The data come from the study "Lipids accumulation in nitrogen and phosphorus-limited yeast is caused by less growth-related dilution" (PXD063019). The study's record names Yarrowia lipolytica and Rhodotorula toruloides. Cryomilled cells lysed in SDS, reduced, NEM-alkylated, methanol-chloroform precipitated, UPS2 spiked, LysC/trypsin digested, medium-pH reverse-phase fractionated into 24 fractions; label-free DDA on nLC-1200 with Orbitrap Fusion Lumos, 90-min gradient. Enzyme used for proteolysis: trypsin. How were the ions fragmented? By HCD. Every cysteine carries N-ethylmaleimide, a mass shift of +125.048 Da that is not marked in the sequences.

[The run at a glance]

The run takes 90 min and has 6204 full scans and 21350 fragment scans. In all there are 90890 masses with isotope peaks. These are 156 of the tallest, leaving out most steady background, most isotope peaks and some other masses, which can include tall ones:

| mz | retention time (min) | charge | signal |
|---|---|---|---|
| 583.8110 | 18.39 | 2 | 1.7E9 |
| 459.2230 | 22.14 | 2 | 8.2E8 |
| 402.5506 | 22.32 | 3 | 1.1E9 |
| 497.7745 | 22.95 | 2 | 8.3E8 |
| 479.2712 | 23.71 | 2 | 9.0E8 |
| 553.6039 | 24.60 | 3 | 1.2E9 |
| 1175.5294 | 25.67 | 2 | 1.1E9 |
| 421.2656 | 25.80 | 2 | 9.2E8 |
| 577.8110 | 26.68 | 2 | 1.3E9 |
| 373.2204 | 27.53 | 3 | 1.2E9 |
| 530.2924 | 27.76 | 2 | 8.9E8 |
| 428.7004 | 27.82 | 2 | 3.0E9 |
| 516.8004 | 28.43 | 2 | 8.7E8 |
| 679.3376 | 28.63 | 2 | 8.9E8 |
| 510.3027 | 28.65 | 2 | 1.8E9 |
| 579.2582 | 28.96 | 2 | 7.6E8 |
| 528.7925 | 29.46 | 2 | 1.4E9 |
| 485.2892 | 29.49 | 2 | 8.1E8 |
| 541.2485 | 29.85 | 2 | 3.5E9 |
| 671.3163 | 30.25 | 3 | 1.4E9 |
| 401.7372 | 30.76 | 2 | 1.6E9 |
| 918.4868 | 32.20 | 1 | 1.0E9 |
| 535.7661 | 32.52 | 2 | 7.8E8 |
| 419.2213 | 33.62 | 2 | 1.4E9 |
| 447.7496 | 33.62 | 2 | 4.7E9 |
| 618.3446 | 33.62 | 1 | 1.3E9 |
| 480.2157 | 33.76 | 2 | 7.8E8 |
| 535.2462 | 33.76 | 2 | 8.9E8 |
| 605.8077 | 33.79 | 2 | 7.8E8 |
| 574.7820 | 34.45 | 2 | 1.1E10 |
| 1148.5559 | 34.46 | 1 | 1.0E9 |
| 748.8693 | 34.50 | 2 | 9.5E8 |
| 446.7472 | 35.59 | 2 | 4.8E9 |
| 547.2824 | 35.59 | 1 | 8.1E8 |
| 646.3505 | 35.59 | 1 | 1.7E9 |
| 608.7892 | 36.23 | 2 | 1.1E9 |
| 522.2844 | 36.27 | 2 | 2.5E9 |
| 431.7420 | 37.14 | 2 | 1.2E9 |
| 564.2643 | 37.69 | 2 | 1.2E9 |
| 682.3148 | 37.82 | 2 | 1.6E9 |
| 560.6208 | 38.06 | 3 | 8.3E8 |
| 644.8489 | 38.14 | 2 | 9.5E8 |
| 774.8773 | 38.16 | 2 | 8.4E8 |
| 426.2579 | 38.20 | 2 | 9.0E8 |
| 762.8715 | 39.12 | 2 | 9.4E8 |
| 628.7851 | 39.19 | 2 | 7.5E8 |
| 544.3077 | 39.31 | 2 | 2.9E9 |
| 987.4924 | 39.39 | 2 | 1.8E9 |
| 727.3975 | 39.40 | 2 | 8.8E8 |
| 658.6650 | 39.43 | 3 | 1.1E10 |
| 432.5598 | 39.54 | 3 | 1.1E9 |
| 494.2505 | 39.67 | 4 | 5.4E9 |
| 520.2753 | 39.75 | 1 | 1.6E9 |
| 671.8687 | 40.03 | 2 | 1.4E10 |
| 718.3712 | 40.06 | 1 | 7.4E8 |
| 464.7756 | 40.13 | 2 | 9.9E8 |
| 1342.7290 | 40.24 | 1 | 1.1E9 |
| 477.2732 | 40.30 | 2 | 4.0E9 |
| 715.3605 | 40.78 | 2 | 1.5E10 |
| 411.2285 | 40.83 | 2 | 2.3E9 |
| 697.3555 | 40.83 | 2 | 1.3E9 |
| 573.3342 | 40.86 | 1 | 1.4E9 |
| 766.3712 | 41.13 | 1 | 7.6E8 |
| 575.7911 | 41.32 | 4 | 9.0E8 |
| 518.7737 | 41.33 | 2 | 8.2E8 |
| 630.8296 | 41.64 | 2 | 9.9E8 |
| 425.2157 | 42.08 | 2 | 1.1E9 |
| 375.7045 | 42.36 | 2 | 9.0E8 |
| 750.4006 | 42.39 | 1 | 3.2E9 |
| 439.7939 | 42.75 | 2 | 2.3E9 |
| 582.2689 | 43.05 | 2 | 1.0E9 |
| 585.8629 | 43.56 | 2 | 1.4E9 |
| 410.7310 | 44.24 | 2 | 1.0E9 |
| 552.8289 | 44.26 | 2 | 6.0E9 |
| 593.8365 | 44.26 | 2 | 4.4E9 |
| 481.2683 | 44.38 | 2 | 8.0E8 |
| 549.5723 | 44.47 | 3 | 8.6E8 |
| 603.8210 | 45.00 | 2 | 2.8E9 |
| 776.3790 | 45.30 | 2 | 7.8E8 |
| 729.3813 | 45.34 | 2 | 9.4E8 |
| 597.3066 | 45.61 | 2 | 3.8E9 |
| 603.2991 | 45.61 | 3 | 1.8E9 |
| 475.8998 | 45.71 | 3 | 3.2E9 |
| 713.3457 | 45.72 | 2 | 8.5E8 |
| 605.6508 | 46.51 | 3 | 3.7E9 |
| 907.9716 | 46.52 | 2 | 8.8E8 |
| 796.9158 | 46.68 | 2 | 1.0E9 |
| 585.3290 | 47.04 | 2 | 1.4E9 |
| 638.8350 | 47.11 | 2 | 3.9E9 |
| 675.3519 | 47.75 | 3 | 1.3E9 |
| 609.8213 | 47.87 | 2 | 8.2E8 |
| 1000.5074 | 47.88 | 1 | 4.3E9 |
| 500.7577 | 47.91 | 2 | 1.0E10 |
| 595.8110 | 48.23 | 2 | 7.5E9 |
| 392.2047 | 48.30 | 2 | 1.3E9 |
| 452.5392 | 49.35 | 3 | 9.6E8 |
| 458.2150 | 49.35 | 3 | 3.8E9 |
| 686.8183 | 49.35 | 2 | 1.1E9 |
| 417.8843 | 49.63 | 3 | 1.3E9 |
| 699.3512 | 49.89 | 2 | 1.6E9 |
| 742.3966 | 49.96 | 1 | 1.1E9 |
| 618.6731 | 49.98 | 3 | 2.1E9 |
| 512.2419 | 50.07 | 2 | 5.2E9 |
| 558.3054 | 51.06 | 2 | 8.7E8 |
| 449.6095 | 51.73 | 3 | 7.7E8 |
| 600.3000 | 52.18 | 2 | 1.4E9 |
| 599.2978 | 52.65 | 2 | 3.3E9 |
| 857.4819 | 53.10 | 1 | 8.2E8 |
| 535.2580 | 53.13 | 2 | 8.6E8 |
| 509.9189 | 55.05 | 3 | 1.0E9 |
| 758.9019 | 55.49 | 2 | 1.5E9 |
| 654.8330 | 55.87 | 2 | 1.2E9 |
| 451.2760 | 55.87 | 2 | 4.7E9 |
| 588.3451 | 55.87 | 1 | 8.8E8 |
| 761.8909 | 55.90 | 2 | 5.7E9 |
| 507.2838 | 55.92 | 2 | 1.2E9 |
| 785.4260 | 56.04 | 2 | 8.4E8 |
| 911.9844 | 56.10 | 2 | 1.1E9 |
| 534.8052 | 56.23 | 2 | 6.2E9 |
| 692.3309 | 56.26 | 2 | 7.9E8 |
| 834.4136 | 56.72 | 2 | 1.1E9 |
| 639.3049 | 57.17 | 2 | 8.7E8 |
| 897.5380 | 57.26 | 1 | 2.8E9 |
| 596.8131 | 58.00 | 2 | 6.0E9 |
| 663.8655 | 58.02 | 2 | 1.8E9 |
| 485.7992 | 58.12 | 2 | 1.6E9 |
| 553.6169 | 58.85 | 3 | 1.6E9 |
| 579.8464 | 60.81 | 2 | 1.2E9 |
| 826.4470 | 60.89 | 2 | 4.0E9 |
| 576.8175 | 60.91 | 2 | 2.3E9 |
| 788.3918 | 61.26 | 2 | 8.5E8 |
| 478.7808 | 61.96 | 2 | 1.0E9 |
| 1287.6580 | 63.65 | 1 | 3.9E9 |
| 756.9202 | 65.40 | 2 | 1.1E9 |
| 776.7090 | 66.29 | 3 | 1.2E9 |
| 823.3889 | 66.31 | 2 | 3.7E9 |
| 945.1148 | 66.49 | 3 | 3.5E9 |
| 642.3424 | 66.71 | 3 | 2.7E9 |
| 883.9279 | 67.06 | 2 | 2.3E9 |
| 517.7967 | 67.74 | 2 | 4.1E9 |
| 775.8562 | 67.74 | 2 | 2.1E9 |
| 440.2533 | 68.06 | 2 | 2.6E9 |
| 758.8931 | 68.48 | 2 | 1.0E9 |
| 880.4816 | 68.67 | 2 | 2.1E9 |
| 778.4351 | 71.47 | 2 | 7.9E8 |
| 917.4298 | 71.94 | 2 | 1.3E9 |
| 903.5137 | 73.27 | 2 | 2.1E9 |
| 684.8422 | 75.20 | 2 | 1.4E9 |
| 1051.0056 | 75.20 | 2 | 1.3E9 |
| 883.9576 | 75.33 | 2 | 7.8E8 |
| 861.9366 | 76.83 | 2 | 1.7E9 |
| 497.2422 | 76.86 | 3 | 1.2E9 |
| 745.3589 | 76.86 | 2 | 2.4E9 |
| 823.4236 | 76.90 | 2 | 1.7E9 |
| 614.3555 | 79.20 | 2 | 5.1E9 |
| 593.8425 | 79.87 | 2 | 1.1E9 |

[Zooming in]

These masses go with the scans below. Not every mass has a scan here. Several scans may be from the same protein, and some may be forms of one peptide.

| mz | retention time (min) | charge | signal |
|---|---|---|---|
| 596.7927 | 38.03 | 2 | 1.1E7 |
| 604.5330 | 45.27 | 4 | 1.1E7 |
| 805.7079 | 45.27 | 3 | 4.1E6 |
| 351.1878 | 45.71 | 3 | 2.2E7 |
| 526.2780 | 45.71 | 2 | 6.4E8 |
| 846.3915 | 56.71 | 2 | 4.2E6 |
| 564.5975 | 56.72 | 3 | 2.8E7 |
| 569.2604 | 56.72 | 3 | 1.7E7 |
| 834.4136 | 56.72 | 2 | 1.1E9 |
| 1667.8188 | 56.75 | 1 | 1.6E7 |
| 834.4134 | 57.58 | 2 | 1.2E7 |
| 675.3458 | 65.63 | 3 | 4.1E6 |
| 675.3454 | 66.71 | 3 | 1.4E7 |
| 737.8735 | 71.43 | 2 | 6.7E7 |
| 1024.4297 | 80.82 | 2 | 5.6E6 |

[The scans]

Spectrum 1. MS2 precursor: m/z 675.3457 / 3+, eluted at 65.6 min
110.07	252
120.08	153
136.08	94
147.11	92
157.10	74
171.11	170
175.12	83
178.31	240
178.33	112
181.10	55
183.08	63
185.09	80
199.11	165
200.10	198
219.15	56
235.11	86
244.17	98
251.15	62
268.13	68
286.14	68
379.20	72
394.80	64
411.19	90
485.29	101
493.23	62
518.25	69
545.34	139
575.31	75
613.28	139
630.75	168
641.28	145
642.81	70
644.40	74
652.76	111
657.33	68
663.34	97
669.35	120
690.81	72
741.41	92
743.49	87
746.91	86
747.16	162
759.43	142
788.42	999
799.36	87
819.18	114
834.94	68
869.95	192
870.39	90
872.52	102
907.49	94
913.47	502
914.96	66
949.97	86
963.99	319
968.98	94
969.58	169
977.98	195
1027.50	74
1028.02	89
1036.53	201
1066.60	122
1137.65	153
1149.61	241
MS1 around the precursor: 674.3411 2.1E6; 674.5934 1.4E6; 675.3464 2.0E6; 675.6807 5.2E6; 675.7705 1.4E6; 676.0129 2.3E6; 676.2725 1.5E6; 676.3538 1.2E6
Likeliest peptide: PTSYPCIAGHEVVGTIVR
Probability correct: 0.99
From: BY PROTMAP: gi|342320884|gb|EGU12822.1| NADP-dependent alcohol dehydrogenase [Rhodotorula glutinis ATCC 204091] (FGENESH: predicted gene_5.169, A0A0K3CCX8)
Assigned peaks:
* 110.07 = imm. H
* 136.08 = imm. Y
* 157.10 = int(VG)
* 171.11 = a2+
* 175.12 = y1+
* 181.10 = b2-H2O+
* 199.11 = b2+
* 268.13 = b3-H2O+
* 286.14 = b3+
* 545.34 = y5+
* 641.28 = b11++
* 644.40 = y6+
* 669.35 = precursor-H2O+++
* 690.81 = b12++
* 743.49 = y7+
* 788.42 = y14++
* 869.95 = y15++
* 872.52 = y8+
* 913.47 = y16++
* 963.99 = y17++
* 1066.60 = y10+
* 1137.65 = y11+

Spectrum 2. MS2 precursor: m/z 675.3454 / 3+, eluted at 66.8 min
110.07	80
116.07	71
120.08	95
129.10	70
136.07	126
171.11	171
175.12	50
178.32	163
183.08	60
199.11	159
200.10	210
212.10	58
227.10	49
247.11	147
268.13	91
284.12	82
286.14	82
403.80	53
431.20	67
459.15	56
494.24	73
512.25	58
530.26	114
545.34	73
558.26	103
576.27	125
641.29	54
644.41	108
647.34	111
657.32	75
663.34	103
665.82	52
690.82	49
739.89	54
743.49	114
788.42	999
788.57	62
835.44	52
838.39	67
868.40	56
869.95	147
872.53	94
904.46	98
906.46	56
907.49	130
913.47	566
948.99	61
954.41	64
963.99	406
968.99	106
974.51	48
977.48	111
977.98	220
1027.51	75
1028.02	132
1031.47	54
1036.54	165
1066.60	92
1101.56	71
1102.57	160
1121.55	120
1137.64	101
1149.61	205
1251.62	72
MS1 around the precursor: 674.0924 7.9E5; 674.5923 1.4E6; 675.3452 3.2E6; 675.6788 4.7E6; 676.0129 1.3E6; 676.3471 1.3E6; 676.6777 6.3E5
Same precursor as scan 1. The peaks in common include that scan's y7+, y8+, y10+, y11+, y14++, y15++, y16++ and y17++.
Likeliest peptide: PTSYPCIAGHEVVGTIVR
Probability correct: 0.99
From: BY PROTMAP: gi|342320884|gb|EGU12822.1| NADP-dependent alcohol dehydrogenase [Rhodotorula glutinis ATCC 204091] (FGENESH: predicted gene_5.169, A0A0K3CCX8)
Assigned peaks:
* 110.07 = imm. H
* 136.07 = imm. Y
* 171.11 = a2+
* 175.12 = y1+
* 199.11 = b2+
* 268.13 = b3-H2O+
* 286.14 = b3+
* 431.20 = b4-H2O+
* 545.34 = y5+
* 641.29 = b11++
* 644.41 = y6+
* 690.82 = b12++
* 739.89 = y13++
* 743.49 = y7+
* 788.42 = y14++
* 869.95 = y15++
* 872.53 = y8+
* 904.46 = y16-H2O++
* 913.47 = y16++
* 963.99 = y17++
* 1066.60 = y10+
* 1137.64 = y11+

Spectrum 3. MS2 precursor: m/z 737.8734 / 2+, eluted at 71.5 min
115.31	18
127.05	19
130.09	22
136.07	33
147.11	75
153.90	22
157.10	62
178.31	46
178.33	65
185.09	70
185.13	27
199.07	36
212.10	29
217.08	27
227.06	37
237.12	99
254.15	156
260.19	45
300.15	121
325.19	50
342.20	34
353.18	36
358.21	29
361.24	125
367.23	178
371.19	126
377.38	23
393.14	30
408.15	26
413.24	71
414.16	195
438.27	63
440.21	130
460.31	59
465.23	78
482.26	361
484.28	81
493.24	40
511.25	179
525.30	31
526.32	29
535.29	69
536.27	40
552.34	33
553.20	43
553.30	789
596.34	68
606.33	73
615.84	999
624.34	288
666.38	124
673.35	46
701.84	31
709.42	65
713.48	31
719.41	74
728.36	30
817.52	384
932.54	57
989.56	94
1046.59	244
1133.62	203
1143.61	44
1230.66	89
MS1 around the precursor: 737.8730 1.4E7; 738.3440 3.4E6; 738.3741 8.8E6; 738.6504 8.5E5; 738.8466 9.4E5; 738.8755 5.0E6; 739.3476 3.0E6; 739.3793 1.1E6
Likeliest peptide: EDPSGGDPFLVTLK
Probability correct: 0.99
From: BY PROTMAP: gi|472583395|gb|EMS21038.1| MFS multidrug transporter [Rhodosporidium toruloides NP11] (FGENESH: predicted gene_9.136, A0A0K3CGU9)
Assigned peaks:
* 130.09 = y1-NH3+
* 147.11 = y1+
* 217.08 = a2+
* 227.06 = b2-H2O+
* 260.19 = y2+
* 358.21 = int(PFL)
* 361.24 = y3+
* 414.16 = int(PSGGD)
* 460.31 = y4+
* 615.84 = y12++
* 673.35 = y13++
* 817.52 = y7+
* 932.54 = y8+
* 989.56 = y9+
* 1046.59 = y10+
* 1133.62 = y11+
* 1230.66 = y12+

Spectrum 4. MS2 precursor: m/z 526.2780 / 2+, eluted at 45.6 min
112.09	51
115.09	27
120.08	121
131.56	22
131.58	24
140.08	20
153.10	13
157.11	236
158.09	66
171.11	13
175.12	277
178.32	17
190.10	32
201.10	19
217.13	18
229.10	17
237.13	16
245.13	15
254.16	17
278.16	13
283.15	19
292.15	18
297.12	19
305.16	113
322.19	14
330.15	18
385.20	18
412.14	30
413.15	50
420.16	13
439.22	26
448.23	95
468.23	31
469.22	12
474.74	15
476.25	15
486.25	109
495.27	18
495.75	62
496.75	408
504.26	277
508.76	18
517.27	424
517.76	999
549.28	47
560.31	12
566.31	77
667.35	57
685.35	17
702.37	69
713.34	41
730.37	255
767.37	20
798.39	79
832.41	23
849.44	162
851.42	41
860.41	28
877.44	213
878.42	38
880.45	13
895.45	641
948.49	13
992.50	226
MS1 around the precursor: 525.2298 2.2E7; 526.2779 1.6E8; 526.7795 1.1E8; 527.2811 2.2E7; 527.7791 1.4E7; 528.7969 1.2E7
Likeliest peptide: RPMTPFFR
Probability correct: 0.99
From: BY PROTMAP: gi|342320884|gb|EGU12822.1| NADP-dependent alcohol dehydrogenase [Rhodotorula glutinis ATCC 204091] (FGENESH: predicted gene_5.169, A0A0K3CCX8)
Assigned peaks:
* 112.09 = imm. R-NH3
* 120.08 = imm. F
* 157.11 = y1-H2O+
* 158.09 = y1-NH3+
* 175.12 = y1+
* 201.10 = int(PM-CO)
* 217.13 = int(PF-CO)
* 229.10 = int(PM)
* 237.13 = b2-NH3+
* 245.13 = int(PF)
* 254.16 = b2+
* 283.15 = b5-H2O++
* 292.15 = b5++
* 305.16 = y2-NH3+
* 322.19 = y2+
* 330.15 = int(PMT)
* 385.20 = b3+
* 439.22 = b7++
* 448.23 = y7++
* 468.23 = b4-H2O+
* 469.22 = b4-NH3+
* 486.25 = b4+
* 517.27 = precursor-H2O++
* 517.76 = precursor-NH3++
* 549.28 = y4-NH3+
* 566.31 = y4+
* 667.35 = y5+
* 702.37 = a6+
* 713.34 = b6-NH3+
* 730.37 = b6+
* 798.39 = y6+
* 849.44 = a7+
* 860.41 = b7-NH3+
* 877.44 = b7+
* 878.42 = y7-NH3+
* 895.45 = y7+

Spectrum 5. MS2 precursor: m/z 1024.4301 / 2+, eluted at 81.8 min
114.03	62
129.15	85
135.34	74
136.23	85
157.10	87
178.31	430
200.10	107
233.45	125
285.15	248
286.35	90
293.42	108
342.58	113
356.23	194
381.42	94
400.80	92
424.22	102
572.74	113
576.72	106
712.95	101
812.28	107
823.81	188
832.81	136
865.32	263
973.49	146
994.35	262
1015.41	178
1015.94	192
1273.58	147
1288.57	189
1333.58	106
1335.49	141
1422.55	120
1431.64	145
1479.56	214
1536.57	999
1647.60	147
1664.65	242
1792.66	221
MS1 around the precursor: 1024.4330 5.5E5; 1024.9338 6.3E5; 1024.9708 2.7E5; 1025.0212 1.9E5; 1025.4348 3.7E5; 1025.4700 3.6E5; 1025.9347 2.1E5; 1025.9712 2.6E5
Likeliest peptide: VGVGAQGGSCLECDFCK
Probability correct: 0.99
From: BY PROTMAP: gi|342320884|gb|EGU12822.1| NADP-dependent alcohol dehydrogenase [Rhodotorula glutinis ATCC 204091] (FGENESH: predicted gene_5.169, A0A0K3CCX8)
Assigned peaks:
* 157.10 = b2+
* 200.10 = int(AQ)
* 285.15 = int(GVGA)
* 823.81 = y12-H2O++
* 832.81 = y12++
* 865.32 = y5+
* 994.35 = y6+
* 1015.41 = precursor-H2O++
* 1335.49 = y8+
* 1422.55 = y9+
* 1479.56 = y10+
* 1536.57 = y11+
* 1647.60 = y12-NH3+
* 1664.65 = y12+
* 1792.66 = y14+

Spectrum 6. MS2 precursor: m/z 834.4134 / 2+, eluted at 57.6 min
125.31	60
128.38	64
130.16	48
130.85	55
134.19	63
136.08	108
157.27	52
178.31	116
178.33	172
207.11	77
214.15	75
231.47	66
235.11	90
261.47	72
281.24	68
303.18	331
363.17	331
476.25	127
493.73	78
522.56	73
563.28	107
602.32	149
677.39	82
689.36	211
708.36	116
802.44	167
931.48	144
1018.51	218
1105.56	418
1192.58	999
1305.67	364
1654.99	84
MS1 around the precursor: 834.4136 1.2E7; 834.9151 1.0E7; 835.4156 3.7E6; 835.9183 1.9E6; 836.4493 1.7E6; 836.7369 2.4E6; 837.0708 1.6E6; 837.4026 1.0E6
Likeliest peptide: YAQLSSSELSALDQR
Probability correct: 0.99
From: BY PROTMAP: gi|342320884|gb|EGU12822.1| NADP-dependent alcohol dehydrogenase [Rhodotorula glutinis ATCC 204091] (FGENESH: predicted gene_5.169, A0A0K3CCX8)
Assigned peaks:
* 136.08 = imm. Y
* 207.11 = a2+
* 235.11 = b2+
* 303.18 = y2+
* 363.17 = b3+
* 476.25 = b4+
* 563.28 = b5+
* 602.32 = y5+
* 689.36 = y6+
* 708.36 = y13-H2O++
* 802.44 = y7+
* 931.48 = y8+
* 1018.51 = y9+
* 1105.56 = y10+
* 1192.58 = y11+
* 1305.67 = y12+

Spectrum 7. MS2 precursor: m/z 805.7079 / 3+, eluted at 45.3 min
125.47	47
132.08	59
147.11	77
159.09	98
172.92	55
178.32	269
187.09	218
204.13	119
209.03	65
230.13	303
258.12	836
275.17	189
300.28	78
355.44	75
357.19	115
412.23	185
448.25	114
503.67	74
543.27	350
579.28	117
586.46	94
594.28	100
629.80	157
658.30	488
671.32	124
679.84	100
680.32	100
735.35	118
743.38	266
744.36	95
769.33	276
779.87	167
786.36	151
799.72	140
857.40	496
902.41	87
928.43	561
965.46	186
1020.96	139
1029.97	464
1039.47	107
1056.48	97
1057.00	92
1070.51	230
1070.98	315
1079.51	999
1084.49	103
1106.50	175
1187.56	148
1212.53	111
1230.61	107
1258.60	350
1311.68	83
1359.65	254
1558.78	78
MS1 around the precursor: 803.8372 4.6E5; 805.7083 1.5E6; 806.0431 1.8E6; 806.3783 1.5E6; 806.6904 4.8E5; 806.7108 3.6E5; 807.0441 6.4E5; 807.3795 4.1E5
Likeliest peptide: AWVETRPMSEATQAAQDMHAGK
Probability correct: 0.99
From: BY PROTMAP: gi|342320884|gb|EGU12822.1| NADP-dependent alcohol dehydrogenase [Rhodotorula glutinis ATCC 204091] (FGENESH: predicted gene_5.169, A0A0K3CCX8)
Assigned peaks:
* 147.11 = y1+
* 159.09 = imm. W
* 204.13 = y2+
* 230.13 = a2+
* 258.12 = b2+
* 275.17 = y3+
* 357.19 = b3+
* 412.23 = y4+
* 543.27 = y5+
* 579.28 = y11++
* 594.28 = b10++
* 629.80 = b11++
* 658.30 = y6+
* 671.32 = b12-H2O++
* 680.32 = b12++
* 735.35 = b13-H2O++
* 743.38 = b6+
* 744.36 = b13++
* 769.33 = y7-NH3+
* 779.87 = b14++
* 786.36 = y7+
* 799.72 = precursor-H2O+++
* 857.40 = y8+
* 928.43 = y9+
* 965.46 = y18++
* 1020.96 = y19-H2O++
* 1029.97 = y19++
* 1039.47 = y10-NH3+
* 1056.48 = y10+
* 1070.51 = y20-H2O++
* 1070.98 = b19++
* 1079.51 = y20++
* 1106.50 = b20++
* 1187.56 = b10+
* 1258.60 = b11+
* 1359.65 = b12+

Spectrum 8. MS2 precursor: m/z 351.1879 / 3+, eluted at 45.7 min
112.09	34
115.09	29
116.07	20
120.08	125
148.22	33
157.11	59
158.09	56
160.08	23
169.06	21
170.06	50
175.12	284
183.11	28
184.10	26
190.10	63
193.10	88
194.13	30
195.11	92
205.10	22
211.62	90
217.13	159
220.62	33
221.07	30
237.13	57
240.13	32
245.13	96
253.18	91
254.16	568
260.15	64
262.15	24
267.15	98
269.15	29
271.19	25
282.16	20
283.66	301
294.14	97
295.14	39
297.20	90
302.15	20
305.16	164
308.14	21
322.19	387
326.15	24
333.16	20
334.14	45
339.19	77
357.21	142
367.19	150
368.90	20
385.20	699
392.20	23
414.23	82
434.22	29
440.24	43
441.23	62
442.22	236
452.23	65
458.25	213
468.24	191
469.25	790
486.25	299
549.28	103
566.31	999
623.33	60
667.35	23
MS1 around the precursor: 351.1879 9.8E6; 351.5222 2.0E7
Same neutral mass as scan 4, at another charge and at about the same time. Recurring here: scan 4's b2+, b3+, b4+, y1+, y2+, y4+ and y5+.
Likeliest peptide: RPMTPFFR
Probability correct: 0.99
From: BY PROTMAP: gi|342320884|gb|EGU12822.1| NADP-dependent alcohol dehydrogenase [Rhodotorula glutinis ATCC 204091] (FGENESH: predicted gene_5.169, A0A0K3CCX8)
Assigned peaks:
* 112.09 = imm. R-NH3
* 120.08 = imm. F
* 157.11 = y1-H2O+
* 158.09 = y1-NH3+
* 175.12 = y1+
* 184.10 = b3-H2O++
* 193.10 = b3++
* 217.13 = int(PF-CO)
* 237.13 = b2-NH3+
* 245.13 = int(PF)
* 254.16 = b2+
* 267.15 = int(FF-CO)
* 283.66 = y4++
* 295.14 = int(FF)
* 305.16 = y2-NH3+
* 322.19 = y2+
* 357.21 = a3+
* 367.19 = b3-H2O+
* 385.20 = b3+
* 392.20 = int(PFF)
* 452.23 = y3-NH3+
* 458.25 = a4+
* 468.24 = b4-H2O+
* 469.25 = y3+
* 486.25 = b4+
* 549.28 = y4-NH3+
* 566.31 = y4+
* 667.35 = y5+

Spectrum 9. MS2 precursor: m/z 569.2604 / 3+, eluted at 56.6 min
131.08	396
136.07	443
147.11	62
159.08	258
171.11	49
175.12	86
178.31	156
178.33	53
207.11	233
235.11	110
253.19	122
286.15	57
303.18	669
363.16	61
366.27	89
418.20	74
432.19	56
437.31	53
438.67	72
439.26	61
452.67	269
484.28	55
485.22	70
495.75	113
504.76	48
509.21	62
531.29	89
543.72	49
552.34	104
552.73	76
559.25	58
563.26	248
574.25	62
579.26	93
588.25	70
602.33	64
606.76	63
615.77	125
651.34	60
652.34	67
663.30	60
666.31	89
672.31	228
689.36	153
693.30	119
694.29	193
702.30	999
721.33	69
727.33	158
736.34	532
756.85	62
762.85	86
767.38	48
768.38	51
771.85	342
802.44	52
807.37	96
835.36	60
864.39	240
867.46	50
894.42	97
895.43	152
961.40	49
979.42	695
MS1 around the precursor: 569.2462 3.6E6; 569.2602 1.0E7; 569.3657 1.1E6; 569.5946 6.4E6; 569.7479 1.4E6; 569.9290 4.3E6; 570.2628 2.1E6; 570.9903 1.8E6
Compared with scan 6, this peptide measures about 37.95 Da heavier. Shared peaks include that scan's b2+, b3+, y2+, y5+, y6+ and y7+.
Likeliest peptide: YAQLSSSELSALDQR plus a calcium ion in place of two protons (+37.947 Da), site not determined
Probability correct: 0.90
From: BY PROTMAP: gi|342320884|gb|EGU12822.1| NADP-dependent alcohol dehydrogenase [Rhodotorula glutinis ATCC 204091] (FGENESH: predicted gene_5.169, A0A0K3CCX8)
Assigned peaks:
* 131.08 = int(SA-CO)
* 136.07 = imm. Y
* 159.08 = int(SA)
* 175.12 = y1+
* 207.11 = a2+
* 235.11 = b2+
* 286.15 = y2-NH3+
* 303.18 = y2+
* 363.16 = b3+
* 418.20 = y3+
* 485.22 = y8++
* 531.29 = y4+
* 563.26 = precursor-H2O+++
* 602.33 = y5+
* 606.76 = y11-H2O++
* 615.77 = y11++
* 663.30 = y12-H2O++
* 672.31 = y12++
* 689.36 = y6+
* 727.33 = y13-H2O++
* 736.34 = y13++
* 762.85 = y14-H2O++
* 771.85 = y14++
* 802.44 = y7+

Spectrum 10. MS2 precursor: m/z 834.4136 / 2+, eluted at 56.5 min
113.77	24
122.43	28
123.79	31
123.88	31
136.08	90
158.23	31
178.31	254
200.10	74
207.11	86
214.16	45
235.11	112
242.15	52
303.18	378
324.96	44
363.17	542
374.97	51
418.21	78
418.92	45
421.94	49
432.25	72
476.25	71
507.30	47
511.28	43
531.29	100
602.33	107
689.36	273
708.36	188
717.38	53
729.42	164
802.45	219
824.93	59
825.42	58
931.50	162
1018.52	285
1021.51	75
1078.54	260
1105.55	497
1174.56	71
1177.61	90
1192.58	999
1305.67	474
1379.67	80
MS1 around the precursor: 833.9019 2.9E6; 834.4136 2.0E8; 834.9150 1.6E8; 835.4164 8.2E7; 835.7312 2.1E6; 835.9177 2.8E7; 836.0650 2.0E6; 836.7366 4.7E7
Same precursor as scan 6. Recurring here: scan 6's y5+, y6+, y7+, y8+, y9+, y10+, y11+ and y12+.
Likeliest peptide: YAQLSSSELSALDQR
Probability correct: 0.99
From: BY PROTMAP: gi|342320884|gb|EGU12822.1| NADP-dependent alcohol dehydrogenase [Rhodotorula glutinis ATCC 204091] (FGENESH: predicted gene_5.169, A0A0K3CCX8)
Assigned peaks:
* 136.08 = imm. Y
* 200.10 = int(AQ)
* 207.11 = a2+
* 214.16 = int(QL-CO)
* 235.11 = b2+
* 242.15 = int(QL)
* 303.18 = y2+
* 363.17 = b3+
* 418.21 = y3+
* 476.25 = b4+
* 531.29 = y4+
* 602.33 = y5+
* 689.36 = y6+
* 708.36 = y13-H2O++
* 802.45 = y7+
* 825.42 = precursor-H2O++
* 931.50 = y8+
* 1018.52 = y9+
* 1105.55 = y10+
* 1174.56 = y11-H2O+
* 1192.58 = y11+
* 1305.67 = y12+

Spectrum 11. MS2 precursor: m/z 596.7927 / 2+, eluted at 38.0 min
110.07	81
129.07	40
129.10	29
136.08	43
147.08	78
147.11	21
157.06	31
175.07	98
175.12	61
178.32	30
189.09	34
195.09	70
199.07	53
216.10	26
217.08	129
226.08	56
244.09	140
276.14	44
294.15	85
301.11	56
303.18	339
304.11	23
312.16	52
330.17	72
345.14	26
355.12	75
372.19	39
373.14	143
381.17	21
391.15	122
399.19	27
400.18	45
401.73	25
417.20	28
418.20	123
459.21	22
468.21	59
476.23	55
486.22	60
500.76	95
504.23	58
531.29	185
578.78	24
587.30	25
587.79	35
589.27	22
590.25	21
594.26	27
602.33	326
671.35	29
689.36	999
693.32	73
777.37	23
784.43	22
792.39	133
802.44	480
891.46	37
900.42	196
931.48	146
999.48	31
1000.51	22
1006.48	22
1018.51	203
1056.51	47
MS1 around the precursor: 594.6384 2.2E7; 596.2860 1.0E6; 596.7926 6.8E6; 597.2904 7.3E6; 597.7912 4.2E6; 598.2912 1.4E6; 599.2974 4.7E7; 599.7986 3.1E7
Relative to scan 6, this peptide measures about 475.24 Da lighter. The peaks in common include scan 6's y2+, y5+, y6+, y7+, y8+ and y9+.
Likeliest peptide: SSSELSALDQR
Probability correct: 0.99
From: BY PROTMAP: gi|342320884|gb|EGU12822.1| NADP-dependent alcohol dehydrogenase [Rhodotorula glutinis ATCC 204091] (FGENESH: predicted gene_5.169, A0A0K3CCX8)
Assigned peaks:
* 147.08 = a2+
* 157.06 = b2-H2O+
* 175.07 = b2+
* 175.12 = y1+
* 189.09 = int(SE-CO)
* 199.07 = int(SE-H2O)
* 217.08 = int(SE)
* 244.09 = b3-H2O+
* 303.18 = y2+
* 304.11 = int(SSE)
* 312.16 = int(SEL-H2O)
* 330.17 = int(SEL)
* 373.14 = b4-H2O+
* 391.15 = b4+
* 401.73 = y7++
* 417.20 = int(SSEL)
* 418.20 = y3+
* 476.23 = a5+
* 486.22 = b5-H2O+
* 500.76 = y9-H2O++
* 504.23 = b5+
* 531.29 = y4+
* 587.79 = precursor-H2O++
* 602.33 = y5+
* 671.35 = y6-H2O+
* 689.36 = y6+
* 784.43 = y7-H2O+
* 802.44 = y7+
* 931.48 = y8+
* 1000.51 = y9-H2O+
* 1018.51 = y9+

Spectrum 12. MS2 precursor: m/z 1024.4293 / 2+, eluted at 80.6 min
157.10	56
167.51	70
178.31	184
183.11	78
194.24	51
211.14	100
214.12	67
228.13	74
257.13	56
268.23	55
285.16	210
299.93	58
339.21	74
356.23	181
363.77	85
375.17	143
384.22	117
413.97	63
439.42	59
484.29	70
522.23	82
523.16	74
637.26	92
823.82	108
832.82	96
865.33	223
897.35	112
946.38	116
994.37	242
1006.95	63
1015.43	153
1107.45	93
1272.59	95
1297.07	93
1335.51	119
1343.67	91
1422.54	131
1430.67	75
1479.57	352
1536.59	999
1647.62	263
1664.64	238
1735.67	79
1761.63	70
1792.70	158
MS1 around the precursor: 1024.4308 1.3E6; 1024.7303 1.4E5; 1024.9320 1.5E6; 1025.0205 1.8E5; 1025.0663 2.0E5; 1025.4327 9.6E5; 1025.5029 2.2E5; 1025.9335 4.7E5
Same precursor as scan 5. Shared peaks include scan 5's y5+, y6+, y8+, y9+, y10+, y11+, y12+ and y12++.
Likeliest peptide: VGVGAQGGSCLECDFCK
Probability correct: 0.99
From: BY PROTMAP: gi|342320884|gb|EGU12822.1| NADP-dependent alcohol dehydrogenase [Rhodotorula glutinis ATCC 204091] (FGENESH: predicted gene_5.169, A0A0K3CCX8)
Assigned peaks:
* 157.10 = b2+
* 214.12 = int(GVG)
* 228.13 = int(VGA)
* 257.13 = int(GAQ)
* 285.16 = int(GVGA)
* 356.23 = a5+
* 375.17 = y2+
* 384.22 = b5+
* 522.23 = y3+
* 637.26 = y4+
* 823.82 = y12-H2O++
* 832.82 = y12++
* 865.33 = y5+
* 946.38 = y15++
* 994.37 = y6+
* 1015.43 = precursor-H2O++
* 1107.45 = y7+
* 1335.51 = y8+
* 1422.54 = y9+
* 1479.57 = y10+
* 1536.59 = y11+
* 1647.62 = y12-NH3+
* 1664.64 = y12+
* 1735.67 = y13+
* 1792.70 = y14+

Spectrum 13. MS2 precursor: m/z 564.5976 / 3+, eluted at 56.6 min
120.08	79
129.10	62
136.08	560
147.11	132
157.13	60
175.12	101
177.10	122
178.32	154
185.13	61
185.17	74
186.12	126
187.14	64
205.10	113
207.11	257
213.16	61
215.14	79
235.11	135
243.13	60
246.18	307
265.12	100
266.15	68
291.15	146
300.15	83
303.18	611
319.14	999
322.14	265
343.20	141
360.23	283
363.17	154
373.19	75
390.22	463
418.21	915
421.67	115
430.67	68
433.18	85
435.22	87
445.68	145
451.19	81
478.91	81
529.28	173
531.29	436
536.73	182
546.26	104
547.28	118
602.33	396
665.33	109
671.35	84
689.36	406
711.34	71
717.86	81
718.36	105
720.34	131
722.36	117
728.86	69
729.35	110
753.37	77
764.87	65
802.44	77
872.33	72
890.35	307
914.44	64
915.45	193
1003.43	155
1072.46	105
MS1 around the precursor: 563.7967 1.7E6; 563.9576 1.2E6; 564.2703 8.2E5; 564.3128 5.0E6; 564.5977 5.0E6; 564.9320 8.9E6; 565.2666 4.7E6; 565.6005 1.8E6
Relative to scan 10, the neutral mass is about 23.96 Da heavier. Recurring here: scan 10's b2+, b3+, y2+, y3+, y4+, y5+, y6+ and y7+.
Likeliest peptide: YAQLSSSELSALDQR with an aluminium ion in place of three protons (+23.958 Da); the site is not settled
Probability correct: 0.90
From: BY PROTMAP: gi|342320884|gb|EGU12822.1| NADP-dependent alcohol dehydrogenase [Rhodotorula glutinis ATCC 204091] (FGENESH: predicted gene_5.169, A0A0K3CCX8)
Assigned peaks:
* 136.08 = imm. Y
* 157.13 = int(AL-CO)
* 175.12 = y1+
* 185.13 = int(AL)
* 207.11 = a2+
* 235.11 = b2+
* 266.15 = y4++
* 300.15 = int(ALD)
* 303.18 = y2+
* 363.17 = b3+
* 418.21 = y3+
* 531.29 = y4+
* 546.26 = b5-NH3+
* 602.33 = y5+
* 671.35 = y6-H2O+
* 689.36 = y6+
* 720.34 = y13-H2O++
* 729.35 = y13++
* 764.87 = y14++
* 802.44 = y7+
* 872.33 = b8-H2O+
* 890.35 = b8+
* 1003.43 = b9+
* 1072.46 = b10-H2O+

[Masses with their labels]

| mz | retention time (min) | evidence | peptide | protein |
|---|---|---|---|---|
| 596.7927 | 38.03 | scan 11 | SSSELSALDQR | BY PROTMAP: gi|342320884|gb|EGU12822.1| NADP-dependent alcohol dehydrogenase [Rhodotorula glutinis ATCC 204091] (A0A0K3CCX8) |
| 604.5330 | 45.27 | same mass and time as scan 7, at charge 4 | AWVETRPMSEATQAAQDMHAGK | BY PROTMAP: gi|342320884|gb|EGU12822.1| NADP-dependent alcohol dehydrogenase [Rhodotorula glutinis ATCC 204091] (A0A0K3CCX8) |
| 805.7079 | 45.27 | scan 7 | AWVETRPMSEATQAAQDMHAGK | BY PROTMAP: gi|342320884|gb|EGU12822.1| NADP-dependent alcohol dehydrogenase [Rhodotorula glutinis ATCC 204091] (A0A0K3CCX8) |
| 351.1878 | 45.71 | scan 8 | RPMTPFFR | BY PROTMAP: gi|342320884|gb|EGU12822.1| NADP-dependent alcohol dehydrogenase [Rhodotorula glutinis ATCC 204091] (A0A0K3CCX8) |
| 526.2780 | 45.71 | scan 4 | RPMTPFFR | BY PROTMAP: gi|342320884|gb|EGU12822.1| NADP-dependent alcohol dehydrogenase [Rhodotorula glutinis ATCC 204091] (A0A0K3CCX8) |
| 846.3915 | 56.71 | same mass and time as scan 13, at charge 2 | YAQLSSSELSALDQR plus an aluminium ion in place of three protons (+23.958 Da), site not determined | BY PROTMAP: gi|342320884|gb|EGU12822.1| NADP-dependent alcohol dehydrogenase [Rhodotorula glutinis ATCC 204091] (A0A0K3CCX8) |
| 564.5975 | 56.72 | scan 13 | YAQLSSSELSALDQR and an aluminium ion in place of three protons (+23.958 Da), position not fixed by the fragments | BY PROTMAP: gi|342320884|gb|EGU12822.1| NADP-dependent alcohol dehydrogenase [Rhodotorula glutinis ATCC 204091] (A0A0K3CCX8) |
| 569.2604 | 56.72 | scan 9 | YAQLSSSELSALDQR, carrying a calcium ion in place of two protons (+37.947 Da) at an undetermined site | BY PROTMAP: gi|342320884|gb|EGU12822.1| NADP-dependent alcohol dehydrogenase [Rhodotorula glutinis ATCC 204091] (A0A0K3CCX8) |
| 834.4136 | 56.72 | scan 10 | YAQLSSSELSALDQR | BY PROTMAP: gi|342320884|gb|EGU12822.1| NADP-dependent alcohol dehydrogenase [Rhodotorula glutinis ATCC 204091] (A0A0K3CCX8) |
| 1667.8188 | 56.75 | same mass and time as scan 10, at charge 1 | YAQLSSSELSALDQR | BY PROTMAP: gi|342320884|gb|EGU12822.1| NADP-dependent alcohol dehydrogenase [Rhodotorula glutinis ATCC 204091] (A0A0K3CCX8) |
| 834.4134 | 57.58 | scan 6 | YAQLSSSELSALDQR | BY PROTMAP: gi|342320884|gb|EGU12822.1| NADP-dependent alcohol dehydrogenase [Rhodotorula glutinis ATCC 204091] (A0A0K3CCX8) |
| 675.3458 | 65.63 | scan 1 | PTSYPCIAGHEVVGTIVR | BY PROTMAP: gi|342320884|gb|EGU12822.1| NADP-dependent alcohol dehydrogenase [Rhodotorula glutinis ATCC 204091] (A0A0K3CCX8) |
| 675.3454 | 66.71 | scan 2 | PTSYPCIAGHEVVGTIVR | BY PROTMAP: gi|342320884|gb|EGU12822.1| NADP-dependent alcohol dehydrogenase [Rhodotorula glutinis ATCC 204091] (A0A0K3CCX8) |
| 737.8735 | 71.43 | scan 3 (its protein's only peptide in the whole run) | EDPSGGDPFLVTLK | BY PROTMAP: gi|472583395|gb|EMS21038.1| MFS multidrug transporter [Rhodosporidium toruloides NP11] (A0A0K3CGU9) (rests on one peptide) |
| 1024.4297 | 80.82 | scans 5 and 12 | VGVGAQGGSCLECDFCK | BY PROTMAP: gi|342320884|gb|EGU12822.1| NADP-dependent alcohol dehydrogenase [Rhodotorula glutinis ATCC 204091] (A0A0K3CCX8) |

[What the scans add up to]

- Scans 1, 2, 4, 5, 6, 7, 8, 9, 10, 11, 12 and 13: 6 peptides of BY PROTMAP: gi|342320884|gb|EGU12822.1| NADP-dependent alcohol dehydrogenase [Rhodotorula glutinis ATCC 204091] (FGENESH: predicted gene_5.169, A0A0K3CCX8). These scans cover residues 148-162, 215-222, 273-290, 303-319 and 560-581 of its 590 residues.